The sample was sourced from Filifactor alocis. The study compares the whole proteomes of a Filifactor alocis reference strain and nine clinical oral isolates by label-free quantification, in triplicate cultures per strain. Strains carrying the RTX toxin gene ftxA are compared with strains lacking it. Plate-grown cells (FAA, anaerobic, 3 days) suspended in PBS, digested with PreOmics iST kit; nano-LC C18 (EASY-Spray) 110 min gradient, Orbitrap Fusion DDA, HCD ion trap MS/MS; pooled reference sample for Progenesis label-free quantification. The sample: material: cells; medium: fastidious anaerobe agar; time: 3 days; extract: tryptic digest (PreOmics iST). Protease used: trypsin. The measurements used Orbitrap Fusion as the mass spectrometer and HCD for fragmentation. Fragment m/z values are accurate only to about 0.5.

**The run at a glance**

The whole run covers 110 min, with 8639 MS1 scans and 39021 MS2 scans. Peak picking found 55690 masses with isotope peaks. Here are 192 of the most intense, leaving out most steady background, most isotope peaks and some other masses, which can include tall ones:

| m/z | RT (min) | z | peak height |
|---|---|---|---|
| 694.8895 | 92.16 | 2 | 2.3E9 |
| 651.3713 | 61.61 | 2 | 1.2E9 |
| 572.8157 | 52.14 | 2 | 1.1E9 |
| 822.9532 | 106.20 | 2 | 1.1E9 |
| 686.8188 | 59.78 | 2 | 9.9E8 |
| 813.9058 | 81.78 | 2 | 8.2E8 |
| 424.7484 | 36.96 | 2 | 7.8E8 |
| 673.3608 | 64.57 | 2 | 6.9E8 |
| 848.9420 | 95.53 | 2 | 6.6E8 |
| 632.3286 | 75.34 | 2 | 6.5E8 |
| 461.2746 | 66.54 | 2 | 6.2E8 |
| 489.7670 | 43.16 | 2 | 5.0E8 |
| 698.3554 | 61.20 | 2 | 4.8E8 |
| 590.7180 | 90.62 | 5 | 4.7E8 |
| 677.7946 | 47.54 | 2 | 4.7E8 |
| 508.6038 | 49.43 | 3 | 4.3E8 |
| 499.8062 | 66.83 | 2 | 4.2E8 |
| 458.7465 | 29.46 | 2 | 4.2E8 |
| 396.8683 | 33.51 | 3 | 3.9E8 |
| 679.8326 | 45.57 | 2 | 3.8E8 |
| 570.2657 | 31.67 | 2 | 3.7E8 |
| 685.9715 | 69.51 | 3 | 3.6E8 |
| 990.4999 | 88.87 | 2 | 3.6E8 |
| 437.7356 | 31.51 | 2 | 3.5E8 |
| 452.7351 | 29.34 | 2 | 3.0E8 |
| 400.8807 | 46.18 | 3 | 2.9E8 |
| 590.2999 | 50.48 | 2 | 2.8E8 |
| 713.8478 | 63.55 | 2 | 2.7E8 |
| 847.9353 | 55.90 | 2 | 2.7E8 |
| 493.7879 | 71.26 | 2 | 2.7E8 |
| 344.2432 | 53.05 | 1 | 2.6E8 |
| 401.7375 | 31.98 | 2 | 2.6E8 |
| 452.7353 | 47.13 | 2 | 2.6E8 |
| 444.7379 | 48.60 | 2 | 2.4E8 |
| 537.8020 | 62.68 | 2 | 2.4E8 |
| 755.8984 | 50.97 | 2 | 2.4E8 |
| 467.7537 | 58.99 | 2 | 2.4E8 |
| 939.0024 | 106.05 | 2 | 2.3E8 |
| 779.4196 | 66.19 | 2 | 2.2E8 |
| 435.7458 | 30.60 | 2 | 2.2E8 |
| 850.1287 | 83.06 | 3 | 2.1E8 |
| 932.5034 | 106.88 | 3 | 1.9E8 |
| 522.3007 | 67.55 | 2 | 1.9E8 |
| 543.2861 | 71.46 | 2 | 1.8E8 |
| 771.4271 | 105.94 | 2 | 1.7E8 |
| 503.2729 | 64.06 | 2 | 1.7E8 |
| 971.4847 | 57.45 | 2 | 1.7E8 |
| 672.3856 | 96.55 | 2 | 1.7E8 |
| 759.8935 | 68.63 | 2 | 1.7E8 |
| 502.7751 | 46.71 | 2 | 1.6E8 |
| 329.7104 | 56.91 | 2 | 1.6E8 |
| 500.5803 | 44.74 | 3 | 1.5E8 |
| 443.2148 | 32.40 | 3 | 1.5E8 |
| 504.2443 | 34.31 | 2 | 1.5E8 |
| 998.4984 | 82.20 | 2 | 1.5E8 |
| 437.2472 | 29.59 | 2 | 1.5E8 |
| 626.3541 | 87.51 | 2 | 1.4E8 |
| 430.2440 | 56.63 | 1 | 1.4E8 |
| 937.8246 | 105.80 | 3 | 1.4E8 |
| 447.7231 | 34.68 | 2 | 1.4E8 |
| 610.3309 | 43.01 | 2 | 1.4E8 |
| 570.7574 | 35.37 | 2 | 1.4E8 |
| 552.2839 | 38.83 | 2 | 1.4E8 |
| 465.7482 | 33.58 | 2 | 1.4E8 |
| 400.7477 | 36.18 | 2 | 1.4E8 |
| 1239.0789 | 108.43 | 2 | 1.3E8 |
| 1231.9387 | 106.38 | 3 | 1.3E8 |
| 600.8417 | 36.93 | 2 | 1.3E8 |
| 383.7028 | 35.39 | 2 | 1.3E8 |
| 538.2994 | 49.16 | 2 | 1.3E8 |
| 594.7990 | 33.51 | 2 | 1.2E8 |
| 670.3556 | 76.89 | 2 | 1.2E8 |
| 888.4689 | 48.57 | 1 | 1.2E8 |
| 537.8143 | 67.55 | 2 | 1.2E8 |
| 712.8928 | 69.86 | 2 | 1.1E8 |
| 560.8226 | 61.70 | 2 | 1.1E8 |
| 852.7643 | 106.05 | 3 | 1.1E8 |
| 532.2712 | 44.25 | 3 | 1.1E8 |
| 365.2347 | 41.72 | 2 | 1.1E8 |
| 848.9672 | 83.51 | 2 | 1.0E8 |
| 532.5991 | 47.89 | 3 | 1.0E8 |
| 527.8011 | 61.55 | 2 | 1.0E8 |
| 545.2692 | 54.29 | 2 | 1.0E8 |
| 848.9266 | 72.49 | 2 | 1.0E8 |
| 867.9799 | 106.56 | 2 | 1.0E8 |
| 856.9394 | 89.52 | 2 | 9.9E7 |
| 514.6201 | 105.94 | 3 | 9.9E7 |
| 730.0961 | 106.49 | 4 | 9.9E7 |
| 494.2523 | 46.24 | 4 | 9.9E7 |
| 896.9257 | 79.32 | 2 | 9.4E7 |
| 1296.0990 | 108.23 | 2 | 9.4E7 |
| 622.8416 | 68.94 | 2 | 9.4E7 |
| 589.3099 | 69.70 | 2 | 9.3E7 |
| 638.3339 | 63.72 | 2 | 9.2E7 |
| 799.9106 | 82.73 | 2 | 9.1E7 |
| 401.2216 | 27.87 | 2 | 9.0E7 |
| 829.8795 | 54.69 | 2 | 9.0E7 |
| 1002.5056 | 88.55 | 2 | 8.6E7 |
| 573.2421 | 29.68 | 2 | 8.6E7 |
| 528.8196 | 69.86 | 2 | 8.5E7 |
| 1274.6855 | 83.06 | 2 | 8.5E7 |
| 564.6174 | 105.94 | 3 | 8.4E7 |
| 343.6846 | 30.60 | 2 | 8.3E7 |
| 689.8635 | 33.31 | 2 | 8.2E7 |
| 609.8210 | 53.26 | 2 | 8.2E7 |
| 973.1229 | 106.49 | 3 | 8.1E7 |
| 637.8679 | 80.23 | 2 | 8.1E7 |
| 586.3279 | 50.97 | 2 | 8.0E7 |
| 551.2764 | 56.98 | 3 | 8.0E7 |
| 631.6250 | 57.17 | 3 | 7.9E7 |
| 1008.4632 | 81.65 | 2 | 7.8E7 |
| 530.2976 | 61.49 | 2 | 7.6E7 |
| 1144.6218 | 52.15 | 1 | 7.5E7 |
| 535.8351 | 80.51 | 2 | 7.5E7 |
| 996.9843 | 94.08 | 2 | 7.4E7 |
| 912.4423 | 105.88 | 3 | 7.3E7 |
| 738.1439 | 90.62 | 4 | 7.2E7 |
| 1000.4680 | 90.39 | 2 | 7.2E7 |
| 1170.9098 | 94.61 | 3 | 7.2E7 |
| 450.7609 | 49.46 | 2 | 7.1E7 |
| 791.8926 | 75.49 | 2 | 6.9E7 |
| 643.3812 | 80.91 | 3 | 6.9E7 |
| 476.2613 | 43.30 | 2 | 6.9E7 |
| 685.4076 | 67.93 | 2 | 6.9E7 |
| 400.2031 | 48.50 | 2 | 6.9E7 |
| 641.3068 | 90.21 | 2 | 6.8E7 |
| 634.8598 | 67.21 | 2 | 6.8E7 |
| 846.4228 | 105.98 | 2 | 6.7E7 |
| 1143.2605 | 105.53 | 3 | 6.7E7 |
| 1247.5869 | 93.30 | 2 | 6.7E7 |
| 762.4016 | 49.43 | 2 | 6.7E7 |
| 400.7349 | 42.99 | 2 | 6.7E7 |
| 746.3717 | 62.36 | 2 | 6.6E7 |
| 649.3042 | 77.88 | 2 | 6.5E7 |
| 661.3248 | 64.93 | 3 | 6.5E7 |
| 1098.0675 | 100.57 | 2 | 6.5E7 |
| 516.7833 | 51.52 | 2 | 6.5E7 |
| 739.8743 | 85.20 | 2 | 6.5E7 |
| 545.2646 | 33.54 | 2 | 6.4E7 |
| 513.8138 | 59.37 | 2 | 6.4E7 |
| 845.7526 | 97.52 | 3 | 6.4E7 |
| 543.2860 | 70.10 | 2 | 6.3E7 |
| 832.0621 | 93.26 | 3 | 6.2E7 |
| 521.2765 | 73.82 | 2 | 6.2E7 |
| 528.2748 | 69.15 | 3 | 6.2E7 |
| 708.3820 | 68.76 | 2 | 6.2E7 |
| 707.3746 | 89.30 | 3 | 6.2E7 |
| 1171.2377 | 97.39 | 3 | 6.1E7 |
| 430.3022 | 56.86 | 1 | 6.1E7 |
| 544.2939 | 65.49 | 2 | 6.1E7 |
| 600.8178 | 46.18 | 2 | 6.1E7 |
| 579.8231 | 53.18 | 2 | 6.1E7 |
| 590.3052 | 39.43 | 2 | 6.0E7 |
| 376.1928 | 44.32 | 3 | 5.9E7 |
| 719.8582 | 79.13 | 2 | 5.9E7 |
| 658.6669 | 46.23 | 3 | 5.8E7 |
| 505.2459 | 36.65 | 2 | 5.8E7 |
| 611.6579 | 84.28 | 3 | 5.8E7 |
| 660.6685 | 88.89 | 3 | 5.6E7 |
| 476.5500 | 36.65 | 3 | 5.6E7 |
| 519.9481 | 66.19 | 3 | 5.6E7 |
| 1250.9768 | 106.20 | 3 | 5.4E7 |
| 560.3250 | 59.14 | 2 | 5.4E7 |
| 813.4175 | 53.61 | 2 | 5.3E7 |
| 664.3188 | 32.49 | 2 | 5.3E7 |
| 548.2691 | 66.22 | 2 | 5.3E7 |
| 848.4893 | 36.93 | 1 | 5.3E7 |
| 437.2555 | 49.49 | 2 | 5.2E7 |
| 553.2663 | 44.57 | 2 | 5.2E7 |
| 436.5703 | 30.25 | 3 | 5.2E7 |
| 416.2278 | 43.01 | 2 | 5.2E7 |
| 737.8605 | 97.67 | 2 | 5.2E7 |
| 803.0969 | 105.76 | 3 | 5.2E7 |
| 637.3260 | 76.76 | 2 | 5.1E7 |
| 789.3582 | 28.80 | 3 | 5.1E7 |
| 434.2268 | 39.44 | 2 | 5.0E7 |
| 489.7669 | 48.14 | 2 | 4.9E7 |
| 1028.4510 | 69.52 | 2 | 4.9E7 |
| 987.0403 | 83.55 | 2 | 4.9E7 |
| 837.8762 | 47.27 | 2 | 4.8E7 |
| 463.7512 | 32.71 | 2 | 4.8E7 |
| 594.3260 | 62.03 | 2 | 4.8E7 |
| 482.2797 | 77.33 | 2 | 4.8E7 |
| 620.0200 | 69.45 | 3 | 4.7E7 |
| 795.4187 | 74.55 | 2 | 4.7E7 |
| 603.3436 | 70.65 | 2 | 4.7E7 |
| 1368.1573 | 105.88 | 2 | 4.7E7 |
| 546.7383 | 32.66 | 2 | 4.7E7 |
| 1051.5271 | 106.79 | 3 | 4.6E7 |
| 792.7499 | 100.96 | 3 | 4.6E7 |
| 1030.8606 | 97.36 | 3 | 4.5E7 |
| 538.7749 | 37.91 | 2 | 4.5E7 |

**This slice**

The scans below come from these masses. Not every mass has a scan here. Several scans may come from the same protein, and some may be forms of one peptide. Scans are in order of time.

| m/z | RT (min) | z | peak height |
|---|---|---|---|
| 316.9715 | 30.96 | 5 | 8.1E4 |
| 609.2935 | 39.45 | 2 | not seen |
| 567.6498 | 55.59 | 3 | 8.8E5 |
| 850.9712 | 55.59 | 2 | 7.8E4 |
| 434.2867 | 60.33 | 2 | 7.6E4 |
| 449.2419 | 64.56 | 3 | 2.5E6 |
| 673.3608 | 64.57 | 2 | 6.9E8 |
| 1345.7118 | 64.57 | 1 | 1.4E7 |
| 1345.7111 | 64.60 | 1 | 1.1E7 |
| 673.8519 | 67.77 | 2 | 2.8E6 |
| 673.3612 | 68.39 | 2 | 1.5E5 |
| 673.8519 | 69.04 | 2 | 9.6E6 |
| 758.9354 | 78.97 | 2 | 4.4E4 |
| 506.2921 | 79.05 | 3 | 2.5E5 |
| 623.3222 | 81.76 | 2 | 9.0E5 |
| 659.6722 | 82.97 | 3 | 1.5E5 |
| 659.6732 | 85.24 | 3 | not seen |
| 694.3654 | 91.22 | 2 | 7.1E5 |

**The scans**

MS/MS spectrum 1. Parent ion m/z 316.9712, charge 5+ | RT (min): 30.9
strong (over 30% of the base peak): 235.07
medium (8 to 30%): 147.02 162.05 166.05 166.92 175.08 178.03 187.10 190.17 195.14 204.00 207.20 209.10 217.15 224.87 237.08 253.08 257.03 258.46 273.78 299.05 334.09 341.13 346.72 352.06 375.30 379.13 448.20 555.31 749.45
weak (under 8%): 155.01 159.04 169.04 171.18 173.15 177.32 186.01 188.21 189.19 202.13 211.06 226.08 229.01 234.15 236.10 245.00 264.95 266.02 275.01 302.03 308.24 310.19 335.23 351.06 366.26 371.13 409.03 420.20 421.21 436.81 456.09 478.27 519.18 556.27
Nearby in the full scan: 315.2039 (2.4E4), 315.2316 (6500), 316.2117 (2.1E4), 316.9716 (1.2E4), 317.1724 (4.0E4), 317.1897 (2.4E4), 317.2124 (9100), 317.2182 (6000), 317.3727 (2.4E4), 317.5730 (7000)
Suggested sequence: no reliable match

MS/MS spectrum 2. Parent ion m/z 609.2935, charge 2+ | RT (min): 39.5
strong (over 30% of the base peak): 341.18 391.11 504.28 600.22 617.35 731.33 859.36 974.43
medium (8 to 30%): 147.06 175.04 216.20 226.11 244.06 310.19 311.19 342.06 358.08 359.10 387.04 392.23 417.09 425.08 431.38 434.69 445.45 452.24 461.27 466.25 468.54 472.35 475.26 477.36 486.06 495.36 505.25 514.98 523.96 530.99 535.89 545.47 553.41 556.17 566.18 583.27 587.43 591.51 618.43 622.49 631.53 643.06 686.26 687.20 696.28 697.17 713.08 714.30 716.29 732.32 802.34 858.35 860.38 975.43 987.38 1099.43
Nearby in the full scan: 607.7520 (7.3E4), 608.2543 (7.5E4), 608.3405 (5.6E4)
Suggested sequence: ENDQNLISER (99%)
Fragment annotation: y1 at 175.04; y3 at 391.11; y4 at 504.28; y5 at 617.35; y6 at 731.33; y7 at 859.36; y8 at 974.43; b2 at 244.06; b3 at 359.10; b2-H2O at 226.11; b3-H2O at 341.18; b6-H2O at 696.28; a6 at 686.26; b6 or y6-NH3 at 714.30; parent-H2O²⁺ at 600.22; y3+i at 392.23; y4+i at 505.25; y5+i at 618.43; y6+i at 732.32; y7+i at 860.38; y8+i at 975.43

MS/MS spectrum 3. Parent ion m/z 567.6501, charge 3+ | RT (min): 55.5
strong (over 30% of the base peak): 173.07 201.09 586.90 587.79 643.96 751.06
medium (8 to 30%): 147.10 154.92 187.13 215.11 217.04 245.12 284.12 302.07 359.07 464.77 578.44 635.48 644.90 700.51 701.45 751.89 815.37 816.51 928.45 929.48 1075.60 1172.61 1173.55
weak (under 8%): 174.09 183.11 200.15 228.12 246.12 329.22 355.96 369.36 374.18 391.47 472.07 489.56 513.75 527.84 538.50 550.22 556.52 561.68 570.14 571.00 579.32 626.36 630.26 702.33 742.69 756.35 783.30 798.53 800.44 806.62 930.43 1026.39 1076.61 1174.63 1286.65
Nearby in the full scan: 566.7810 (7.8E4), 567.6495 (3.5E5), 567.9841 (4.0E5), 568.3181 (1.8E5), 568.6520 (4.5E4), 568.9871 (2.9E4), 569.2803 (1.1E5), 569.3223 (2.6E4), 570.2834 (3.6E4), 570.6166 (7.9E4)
Suggested sequence: AETLNPFLNAQKQVK (99%)
Fragment annotation: y1 at 147.10; y3 at 374.18; y5 at 630.26; y8 at 928.45; y8²⁺ at 464.77; y9 at 1075.60; y10 at 1172.61; y10²⁺ at 586.90; y11 at 1286.65; y11²⁺ at 643.96; y12²⁺ at 700.51; y13²⁺ at 751.06; b2 at 201.09; b3 at 302.07; b6 at 626.36; y2-H2O at 228.12; y10-NH3²⁺ at 578.44; y11-NH3²⁺ at 635.48; b2-H2O at 183.11; b3-H2O at 284.12; a2 at 173.07; y7 or y14²⁺ at 815.37; y8+i at 929.48; y9+i at 1076.61

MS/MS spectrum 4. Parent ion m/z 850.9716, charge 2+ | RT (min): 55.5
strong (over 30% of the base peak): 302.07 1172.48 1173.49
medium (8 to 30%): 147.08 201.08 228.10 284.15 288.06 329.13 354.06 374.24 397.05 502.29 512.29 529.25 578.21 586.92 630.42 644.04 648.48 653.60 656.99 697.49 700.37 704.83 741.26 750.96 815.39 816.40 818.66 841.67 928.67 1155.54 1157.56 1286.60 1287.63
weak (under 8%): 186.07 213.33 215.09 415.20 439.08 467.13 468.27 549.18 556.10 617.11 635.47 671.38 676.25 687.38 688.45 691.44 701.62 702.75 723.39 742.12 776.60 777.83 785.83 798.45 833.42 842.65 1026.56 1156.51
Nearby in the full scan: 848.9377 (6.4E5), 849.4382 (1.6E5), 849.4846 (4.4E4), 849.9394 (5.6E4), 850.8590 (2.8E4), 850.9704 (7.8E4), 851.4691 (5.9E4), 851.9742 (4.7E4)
Same neutral mass as scan 3, at another charge and at about the same time. Shared peaks include that scan's y3, y5, y10, y10²⁺, y11, y11²⁺, y12²⁺ and y13²⁺.
Suggested sequence: AETLNPFLNAQKQVK (99%)
Fragment annotation: y1 at 147.08; y3 at 374.24; y4 at 502.29; y5 at 630.42; y10 at 1172.48; y10²⁺ at 586.92; y11 at 1286.60; y11²⁺ at 644.04; y12²⁺ at 700.37; y13²⁺ at 750.96; b2 at 201.08; b3 at 302.07; b4 at 415.20; b5 at 529.25; y2-H2O at 228.10; y7-NH3 at 798.45; y10-NH3 at 1155.54; b3-H2O at 284.15; b4-H2O at 397.05; b5-NH3 at 512.29; y7 or y14²⁺ at 815.39; y10-NH3+i at 1156.51; y10+i at 1173.49; y11+i at 1287.63

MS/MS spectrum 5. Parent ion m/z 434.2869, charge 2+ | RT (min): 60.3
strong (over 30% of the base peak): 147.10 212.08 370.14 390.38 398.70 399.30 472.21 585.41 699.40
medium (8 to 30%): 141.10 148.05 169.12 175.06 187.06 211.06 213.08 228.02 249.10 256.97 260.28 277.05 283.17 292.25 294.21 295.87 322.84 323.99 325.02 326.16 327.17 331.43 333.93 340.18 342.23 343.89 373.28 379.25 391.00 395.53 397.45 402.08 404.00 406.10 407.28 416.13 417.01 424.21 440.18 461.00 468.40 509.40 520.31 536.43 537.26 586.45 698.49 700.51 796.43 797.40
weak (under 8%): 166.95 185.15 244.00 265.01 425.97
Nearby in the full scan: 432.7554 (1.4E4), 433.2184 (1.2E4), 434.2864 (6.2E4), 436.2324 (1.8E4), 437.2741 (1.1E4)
Suggested sequence: APNLVLLK (99%)
Fragment annotation: y1 at 147.10; y2 at 260.28; y3 at 373.28; y4 at 472.21; y5 at 585.41; y6 at 699.40; y7 at 796.43; y7²⁺ at 398.70; b2 at 169.12; b3 at 283.17; b3-H2O at 265.01; a2 at 141.10; y5+i at 586.45; y6+i at 700.51

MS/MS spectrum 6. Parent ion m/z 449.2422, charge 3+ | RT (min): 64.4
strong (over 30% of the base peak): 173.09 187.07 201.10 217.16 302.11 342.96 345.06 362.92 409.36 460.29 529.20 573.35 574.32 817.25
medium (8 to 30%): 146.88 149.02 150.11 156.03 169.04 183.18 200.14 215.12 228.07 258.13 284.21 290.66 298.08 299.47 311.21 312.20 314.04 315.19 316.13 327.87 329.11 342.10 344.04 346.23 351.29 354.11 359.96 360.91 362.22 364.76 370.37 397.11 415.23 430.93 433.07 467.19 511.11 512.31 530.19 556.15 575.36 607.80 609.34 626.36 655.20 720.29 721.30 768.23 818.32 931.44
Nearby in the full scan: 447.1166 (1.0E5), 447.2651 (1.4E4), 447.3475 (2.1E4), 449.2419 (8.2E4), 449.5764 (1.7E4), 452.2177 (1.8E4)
Against scan 3, the neutral mass is about 355.22 Da lighter. Recurring here: that scan's b2, b3 and b6. Shifted by that mass, divided by the ion's charge: that scan's y8 to 573.35 (y5 here), y9 to 720.29 (y6 here), y10²⁺ to 409.36 (y7²⁺ here), y11 to 931.44 (y8 here).
Suggested sequence: AETLNPFLNAQK (99%)
Fragment annotation: y3 at 346.23; y4 at 460.29; y5 at 573.35; y6 at 720.29; y6²⁺ at 360.91; y7²⁺ at 409.36; y8 at 931.44; b2 at 201.10; b3 at 302.11; b4 at 415.23; b5 at 529.20; b6 at 626.36; y2-NH3 at 258.13; y3-NH3 at 329.11; a2 at 173.09; b5+i at 530.19; y5+i at 574.32; y6+i at 721.30

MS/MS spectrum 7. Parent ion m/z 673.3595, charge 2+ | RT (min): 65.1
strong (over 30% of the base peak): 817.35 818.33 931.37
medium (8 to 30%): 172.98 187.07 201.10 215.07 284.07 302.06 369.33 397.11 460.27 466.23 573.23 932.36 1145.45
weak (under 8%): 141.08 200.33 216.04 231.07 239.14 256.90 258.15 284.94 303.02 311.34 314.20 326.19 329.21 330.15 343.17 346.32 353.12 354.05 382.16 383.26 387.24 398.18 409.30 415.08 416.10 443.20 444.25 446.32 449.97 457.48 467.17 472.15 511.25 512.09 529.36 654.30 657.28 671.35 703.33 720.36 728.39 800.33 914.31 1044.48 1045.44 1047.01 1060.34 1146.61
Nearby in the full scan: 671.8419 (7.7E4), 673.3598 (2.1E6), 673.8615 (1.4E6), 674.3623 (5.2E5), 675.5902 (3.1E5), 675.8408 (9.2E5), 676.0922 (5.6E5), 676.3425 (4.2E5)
Same neutral mass as scan 6, at another charge. Recurring here: that scan's b2, b3, b4, y4, y5, y6, y7²⁺ and y8.
Suggested sequence: AETLNPFLNAQK (99%)
Fragment annotation: y4 at 460.27; y5 at 573.23; y6 at 720.36; y7 at 817.35; y7²⁺ at 409.30; y8 at 931.37; y8²⁺ at 466.23; y9 at 1044.48; y10 at 1145.45; b2 at 201.10; b3 at 302.06; b4 at 415.08; y2-NH3 at 258.15; y4-NH3 at 443.20; y6-NH3 at 703.33; y7-NH3 at 800.33; y8-NH3 at 914.31; b3-H2O at 284.07; b4-H2O at 397.11; b5-H2O at 511.25; a2 at 172.98; y7+i at 818.33; y8+i at 932.36; y9+i at 1045.44; y10+i at 1146.61

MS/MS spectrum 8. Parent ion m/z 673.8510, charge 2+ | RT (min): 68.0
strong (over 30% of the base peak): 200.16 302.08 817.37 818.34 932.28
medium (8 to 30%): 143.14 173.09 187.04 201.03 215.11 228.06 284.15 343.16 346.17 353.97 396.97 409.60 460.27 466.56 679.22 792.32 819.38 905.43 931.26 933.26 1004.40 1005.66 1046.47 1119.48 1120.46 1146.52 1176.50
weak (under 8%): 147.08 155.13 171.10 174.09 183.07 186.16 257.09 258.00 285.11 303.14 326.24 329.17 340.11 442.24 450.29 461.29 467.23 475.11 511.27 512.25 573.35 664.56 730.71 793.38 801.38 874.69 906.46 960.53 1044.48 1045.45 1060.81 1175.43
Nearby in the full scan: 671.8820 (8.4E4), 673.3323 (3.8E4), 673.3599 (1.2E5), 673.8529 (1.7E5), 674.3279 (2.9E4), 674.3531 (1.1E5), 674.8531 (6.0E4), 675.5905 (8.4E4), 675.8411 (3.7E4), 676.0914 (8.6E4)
Suggested sequence: AETLN(deam)PFLNAQK (45%); or AETLNPFLN(deam)AQK (35%)
Fragment annotation, taking the likeliest candidate: y1 at 147.08; y3 at 346.17; y4 at 460.27; y5 at 573.35; y7 at 817.37; y8 at 932.28; y10 at 1146.52; b2 at 201.03; b3 at 302.08; y2-H2O at 257.09; y2-NH3 at 258.00; y3-NH3 at 329.17; y4-H2O at 442.24; b2-H2O at 183.07; b3-H2O at 284.15; b5-H2O at 512.25; a2 at 173.09; a10 at 1044.48; y8+i at 933.26

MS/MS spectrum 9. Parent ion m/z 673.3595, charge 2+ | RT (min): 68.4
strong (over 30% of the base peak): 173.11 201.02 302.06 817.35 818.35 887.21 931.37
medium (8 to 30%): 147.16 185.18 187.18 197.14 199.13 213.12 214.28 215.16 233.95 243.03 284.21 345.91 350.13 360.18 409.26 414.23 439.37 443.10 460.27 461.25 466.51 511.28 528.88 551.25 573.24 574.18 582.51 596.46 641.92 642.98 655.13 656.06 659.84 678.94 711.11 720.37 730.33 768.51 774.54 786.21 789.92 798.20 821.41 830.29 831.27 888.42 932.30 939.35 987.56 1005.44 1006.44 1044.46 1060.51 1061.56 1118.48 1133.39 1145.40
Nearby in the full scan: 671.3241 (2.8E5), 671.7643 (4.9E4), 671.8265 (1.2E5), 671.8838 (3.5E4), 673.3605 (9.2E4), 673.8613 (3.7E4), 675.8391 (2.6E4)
Same precursor as scan 7, but 3 min later. The peaks in common include scan 7's b3, y4, y5, y6, y7, y7²⁺, y8 and y9.
Suggested sequence: AETLNPFLNAQK (99%)
Fragment annotation: y1 at 147.16; y4 at 460.27; y5 at 573.24; y6 at 720.37; y7 at 817.35; y7²⁺ at 409.26; y8 at 931.37; y9 at 1044.46; b2 at 201.02; b3 at 302.06; y4-NH3 at 443.10; a2 at 173.11; y5+i at 574.18; y7+i at 818.35; y8+i at 932.30

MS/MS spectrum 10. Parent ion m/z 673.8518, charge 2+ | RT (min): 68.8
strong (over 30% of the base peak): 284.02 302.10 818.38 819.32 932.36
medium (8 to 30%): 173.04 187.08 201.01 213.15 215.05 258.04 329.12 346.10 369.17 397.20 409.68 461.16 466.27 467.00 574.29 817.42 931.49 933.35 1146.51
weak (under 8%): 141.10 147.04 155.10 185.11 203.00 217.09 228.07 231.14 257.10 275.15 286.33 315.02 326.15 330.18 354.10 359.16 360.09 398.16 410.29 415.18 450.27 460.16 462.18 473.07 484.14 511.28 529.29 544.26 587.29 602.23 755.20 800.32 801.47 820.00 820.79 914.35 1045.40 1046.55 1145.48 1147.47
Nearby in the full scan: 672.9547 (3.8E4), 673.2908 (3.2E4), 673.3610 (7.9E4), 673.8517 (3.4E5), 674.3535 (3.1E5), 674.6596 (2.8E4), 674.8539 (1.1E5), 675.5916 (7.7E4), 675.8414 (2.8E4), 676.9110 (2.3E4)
Compared with scan 6, the neutral mass is about 0.98 Da heavier. The peaks in common include that scan's b2, b3, b4, b5, y3 and y7²⁺.
Suggested sequence: AETLNPFLN(deam)AQK (98%)
Fragment annotation: y1 at 147.04; y2 at 275.15; y3 at 346.10; y4 at 461.16; y5 at 574.29; y7 at 818.38; y7²⁺ at 409.68; y8 at 932.36; y8²⁺ at 467.00; y9 at 1045.40; y10 at 1146.51; b2 at 201.01; b3 at 302.10; b4 at 415.18; b5 at 529.29; y2-H2O at 257.10; y2-NH3 at 258.04; y3-NH3 at 329.12; y7-H2O at 800.32; b3-H2O at 284.02; b4-H2O at 397.20; b5-H2O at 511.28; a2 at 173.04; y4+i at 462.18; y7+i at 819.32; y8+i at 933.35; y9+i at 1046.55; y10+i at 1147.47

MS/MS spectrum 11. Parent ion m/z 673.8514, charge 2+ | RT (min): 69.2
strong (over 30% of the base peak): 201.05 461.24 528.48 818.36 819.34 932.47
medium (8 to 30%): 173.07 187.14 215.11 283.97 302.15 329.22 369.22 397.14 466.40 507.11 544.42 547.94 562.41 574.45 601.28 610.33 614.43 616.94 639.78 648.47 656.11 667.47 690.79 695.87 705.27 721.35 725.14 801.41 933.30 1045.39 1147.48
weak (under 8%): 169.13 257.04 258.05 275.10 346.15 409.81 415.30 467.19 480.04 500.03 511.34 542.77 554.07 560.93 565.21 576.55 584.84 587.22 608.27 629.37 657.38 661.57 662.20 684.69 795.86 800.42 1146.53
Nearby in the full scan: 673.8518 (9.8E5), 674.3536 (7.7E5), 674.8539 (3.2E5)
Same precursor as scan 10 and at about the same time. Recurring here: that scan's b4, y2, y3, y4, y7, y7²⁺, y8 and y10.
Suggested sequence: AETLNPFLN(deam)AQK (99%)
Fragment annotation: y2 at 275.10; y3 at 346.15; y4 at 461.24; y6 at 721.35; y7 at 818.36; y7²⁺ at 409.81; y8 at 932.47; y10 at 1146.53; b2 at 201.05; b3 at 302.15; b4 at 415.30; y2-NH3 at 258.05; y3-NH3 at 329.22; y7-H2O at 800.42; y7-NH3 at 801.41; y11-H2O²⁺ at 629.37; b4-H2O at 397.14; b5-H2O at 511.34; b6-H2O at 608.27; a2 at 173.07; y7+i at 819.34; y8+i at 933.30

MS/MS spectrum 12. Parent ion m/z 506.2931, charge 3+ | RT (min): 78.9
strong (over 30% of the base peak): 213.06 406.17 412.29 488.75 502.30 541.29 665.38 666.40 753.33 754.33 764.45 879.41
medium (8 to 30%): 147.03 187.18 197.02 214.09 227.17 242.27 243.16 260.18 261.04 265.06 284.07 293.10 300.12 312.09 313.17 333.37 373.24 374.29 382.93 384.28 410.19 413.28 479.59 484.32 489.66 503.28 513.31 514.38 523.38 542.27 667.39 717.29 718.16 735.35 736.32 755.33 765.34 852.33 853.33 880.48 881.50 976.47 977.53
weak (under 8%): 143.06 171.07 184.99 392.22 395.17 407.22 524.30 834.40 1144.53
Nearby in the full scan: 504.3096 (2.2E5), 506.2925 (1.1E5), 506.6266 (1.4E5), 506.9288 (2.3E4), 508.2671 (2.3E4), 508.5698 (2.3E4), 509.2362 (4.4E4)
Suggested sequence: KLGLEPDVYELLK (99%)
Fragment annotation: y1 at 147.03; y2 at 260.18; y3 at 373.24; y3²⁺ at 187.18; y4 at 502.30; y5 at 665.38; y5²⁺ at 333.37; y6 at 764.45; y6²⁺ at 382.93; y7 at 879.41; y8 at 976.47; y8²⁺ at 488.75; b4 at 412.29; b5 at 541.29; b7 at 753.33; b8 at 852.33; b10 at 1144.53; y4-H2O at 484.32; b4-NH3 at 395.17; b5-H2O at 523.38; b7-H2O at 735.35; b8-H2O at 834.40; a4 at 384.28; a5 at 513.31; y3+i at 374.29; y4+i at 503.28; b5+i at 542.27; y5+i at 666.40; b7-H2O+i at 736.32; b7+i at 754.33; y6+i at 765.34; b8+i at 853.33; y7+i at 880.48; y8+i at 977.53

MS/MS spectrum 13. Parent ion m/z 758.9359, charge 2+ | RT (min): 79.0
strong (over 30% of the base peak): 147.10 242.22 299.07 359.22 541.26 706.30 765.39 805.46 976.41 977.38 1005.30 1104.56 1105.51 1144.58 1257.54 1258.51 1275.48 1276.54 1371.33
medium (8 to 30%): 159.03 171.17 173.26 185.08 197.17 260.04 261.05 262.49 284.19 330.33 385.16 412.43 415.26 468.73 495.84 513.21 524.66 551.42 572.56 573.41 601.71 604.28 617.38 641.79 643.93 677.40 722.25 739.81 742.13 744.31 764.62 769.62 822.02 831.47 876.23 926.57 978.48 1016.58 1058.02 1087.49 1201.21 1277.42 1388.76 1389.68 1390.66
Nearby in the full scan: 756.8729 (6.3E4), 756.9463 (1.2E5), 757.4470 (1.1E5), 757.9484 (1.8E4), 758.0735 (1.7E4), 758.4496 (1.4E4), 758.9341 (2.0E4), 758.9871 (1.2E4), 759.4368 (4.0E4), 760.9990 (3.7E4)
The same neutral mass as scan 12, at another charge and at about the same time. Recurring here: that scan's b4, b5, b10, y1, y2, y6 and y8.
Suggested sequence: KLGLEPDVYELLK (99%)
Fragment annotation: y1 at 147.10; y2 at 260.04; y6 at 764.62; y8 at 976.41; y9 at 1105.51; y11 at 1275.48; y12 at 1388.76; b2 at 242.22; b3 at 299.07; b4 at 412.43; b5 at 541.26; b10 at 1144.58; b11 at 1257.54; y9-H2O at 1087.49; a5 at 513.21; y11+i at 1276.54; y12+i at 1389.68

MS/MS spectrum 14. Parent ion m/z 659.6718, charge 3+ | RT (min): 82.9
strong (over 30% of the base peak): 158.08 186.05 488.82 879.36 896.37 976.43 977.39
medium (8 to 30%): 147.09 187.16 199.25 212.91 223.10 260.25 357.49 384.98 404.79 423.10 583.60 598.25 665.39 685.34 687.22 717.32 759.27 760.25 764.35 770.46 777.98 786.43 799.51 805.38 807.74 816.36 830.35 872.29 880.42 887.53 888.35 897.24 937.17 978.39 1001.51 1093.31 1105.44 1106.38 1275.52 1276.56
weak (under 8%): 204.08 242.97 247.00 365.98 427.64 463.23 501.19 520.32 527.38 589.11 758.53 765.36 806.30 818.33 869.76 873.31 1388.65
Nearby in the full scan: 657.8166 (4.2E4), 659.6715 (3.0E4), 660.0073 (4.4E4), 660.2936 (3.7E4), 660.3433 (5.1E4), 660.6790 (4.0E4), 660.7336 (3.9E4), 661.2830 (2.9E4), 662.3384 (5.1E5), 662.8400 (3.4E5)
Against scan 12, the neutral mass is about 460.14 Da heavier. Recurring here: that scan's y1, y5, y6, y7, y8 and y8²⁺. Shifted by that mass: scan 12's b4 to 872.29 (b8 here), b5 to 1001.51 (b9 here).
Suggested sequence: NAC(cam)DKLGLEPDVYELLK (99%)
Fragment annotation: y1 at 147.09; y5 at 665.39; y6 at 764.35; y7 at 879.36; y8 at 976.43; y8²⁺ at 488.82; y9 at 1105.44; y11 at 1275.52; y12 at 1388.65; y14²⁺ at 816.36; y15²⁺ at 896.37; b2 at 186.05; b5 at 589.11; b7 at 759.27; b8 at 872.29; b9 at 1001.51; b9²⁺ at 501.19; y15-H2O²⁺ at 887.53; b8-H2O²⁺ at 427.64; a2 at 158.08; b11-H2O²⁺ or y15³⁺ at 598.25; b7+i at 760.25; y6+i at 765.36; b8+i at 873.31; y7+i at 880.42; y8+i at 977.39; y9+i at 1106.38; y11+i at 1276.56

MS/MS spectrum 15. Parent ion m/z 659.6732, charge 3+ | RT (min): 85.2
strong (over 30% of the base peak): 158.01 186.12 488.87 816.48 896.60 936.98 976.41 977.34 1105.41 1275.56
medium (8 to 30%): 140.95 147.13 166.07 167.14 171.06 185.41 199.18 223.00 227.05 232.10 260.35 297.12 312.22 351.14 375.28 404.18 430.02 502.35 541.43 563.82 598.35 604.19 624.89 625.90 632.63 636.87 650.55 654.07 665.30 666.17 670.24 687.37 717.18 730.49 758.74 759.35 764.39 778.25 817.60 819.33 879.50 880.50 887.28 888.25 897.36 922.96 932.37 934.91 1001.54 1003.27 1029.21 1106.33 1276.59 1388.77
The same precursor as scan 14, but 2 min later. Recurring here: scan 14's y7, y8, y8²⁺, y9, y11, y12, y14²⁺ and y15²⁺.
Suggested sequence: NAC(cam)DKLGLEPDVYELLK (99%)
Fragment annotation: y1 at 147.13; y4 at 502.35; y5 at 665.30; y6 at 764.39; y7 at 879.50; y8 at 976.41; y8²⁺ at 488.87; y9 at 1105.41; y11 at 1275.56; y12 at 1388.77; y13²⁺ at 758.74; y14²⁺ at 816.48; y15²⁺ at 896.60; y16²⁺ at 932.37; b2 at 186.12; b9 at 1001.54; y16-H2O²⁺ at 922.96; a2 at 158.01; b11-H2O²⁺ or y15³⁺ at 598.35; y8+i at 977.34; y9+i at 1106.33; y11+i at 1276.59

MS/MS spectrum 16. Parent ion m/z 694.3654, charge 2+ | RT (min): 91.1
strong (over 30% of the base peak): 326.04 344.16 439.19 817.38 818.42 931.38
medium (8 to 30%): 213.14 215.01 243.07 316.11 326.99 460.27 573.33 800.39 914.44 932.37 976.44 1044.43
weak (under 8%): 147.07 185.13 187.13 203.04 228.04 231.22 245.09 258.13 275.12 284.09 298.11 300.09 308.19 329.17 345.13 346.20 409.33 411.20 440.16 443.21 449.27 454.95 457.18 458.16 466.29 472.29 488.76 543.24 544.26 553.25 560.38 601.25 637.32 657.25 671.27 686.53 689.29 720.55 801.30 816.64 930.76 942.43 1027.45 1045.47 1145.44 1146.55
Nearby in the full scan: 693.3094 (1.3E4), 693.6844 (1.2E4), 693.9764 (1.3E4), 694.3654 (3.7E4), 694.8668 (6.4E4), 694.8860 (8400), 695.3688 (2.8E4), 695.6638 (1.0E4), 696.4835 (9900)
Relative to scan 6, this peptide measures about 42.01 Da heavier. Shared peaks include that scan's y3, y4, y5, y7²⁺ and y8. Moved by the same mass: that scan's b2 to 243.07, b3 to 344.16, b4 to 457.18.
Suggested sequence: (ac)-AETLNPFLNAQK (99%)
Fragment annotation: y1 at 147.07; y2 at 275.12; y3 at 346.20; y4 at 460.27; y5 at 573.33; y7 at 817.38; y7²⁺ at 409.33; y8 at 931.38; y8²⁺ at 466.29; y9 at 1044.43; b2 at 243.07; b3 at 344.16; b4 at 457.18; y2-NH3 at 258.13; y3-NH3 at 329.17; y4-NH3 at 443.21; y7-NH3 at 800.39; y8-NH3 at 914.44; y9-NH3 at 1027.45; b3-H2O at 326.04; b4-H2O at 439.19; b5-H2O at 553.25; a2 at 215.01; a3 at 316.11; a5 at 543.24; b4+i at 458.16; y7-NH3+i at 801.30; y7+i at 818.42; y8+i at 932.37; y9+i at 1045.47

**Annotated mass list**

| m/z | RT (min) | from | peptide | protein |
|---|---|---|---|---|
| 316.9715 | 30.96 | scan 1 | unlabelled | - |
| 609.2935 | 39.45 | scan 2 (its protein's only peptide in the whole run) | ENDQNLISER | Phosphatidylglycerol lysyltransferase C-terminal domain-containing protein (D6GR17) (rests on one peptide) |
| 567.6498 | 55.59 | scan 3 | AETLNPFLNAQKQVK | gluD |
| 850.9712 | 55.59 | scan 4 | AETLNPFLNAQKQVK | gluD |
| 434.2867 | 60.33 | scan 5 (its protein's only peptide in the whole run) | APNLVLLK | Methyltransferase small domain protein (D6GSM6) (rests on one peptide) |
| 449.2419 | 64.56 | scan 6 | AETLNPFLNAQK | gluD |
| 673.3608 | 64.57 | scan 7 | AETLNPFLNAQK | gluD |
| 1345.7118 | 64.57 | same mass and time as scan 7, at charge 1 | AETLNPFLNAQK | gluD |
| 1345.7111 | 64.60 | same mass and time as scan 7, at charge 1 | AETLNPFLNAQK | gluD |
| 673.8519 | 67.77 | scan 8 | AETLN(deam)PFLNAQK (only a guess) | gluD, if the peptide is right |
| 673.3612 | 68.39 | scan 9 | AETLNPFLNAQK | gluD |
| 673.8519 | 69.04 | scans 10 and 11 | AETLNPFLN(deam)AQK | gluD |
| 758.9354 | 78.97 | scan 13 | KLGLEPDVYELLK | gluD |
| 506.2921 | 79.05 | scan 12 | KLGLEPDVYELLK | gluD |
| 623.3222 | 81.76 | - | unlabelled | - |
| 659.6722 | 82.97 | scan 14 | NAC(cam)DKLGLEPDVYELLK | gluD |
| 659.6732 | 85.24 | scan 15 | NAC(cam)DKLGLEPDVYELLK | gluD |
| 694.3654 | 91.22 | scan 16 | (ac)-AETLNPFLNAQK | gluD |

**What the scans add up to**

- Scans 3, 4, 6, 7, 9, 10, 11, 12, 13, 14, 15 and 16: 4 peptides of Glutamate dehydrogenase (gluD, D6GU59). These scans cover residues 2-33 of its 423 residues. Scan 8 may belong here too.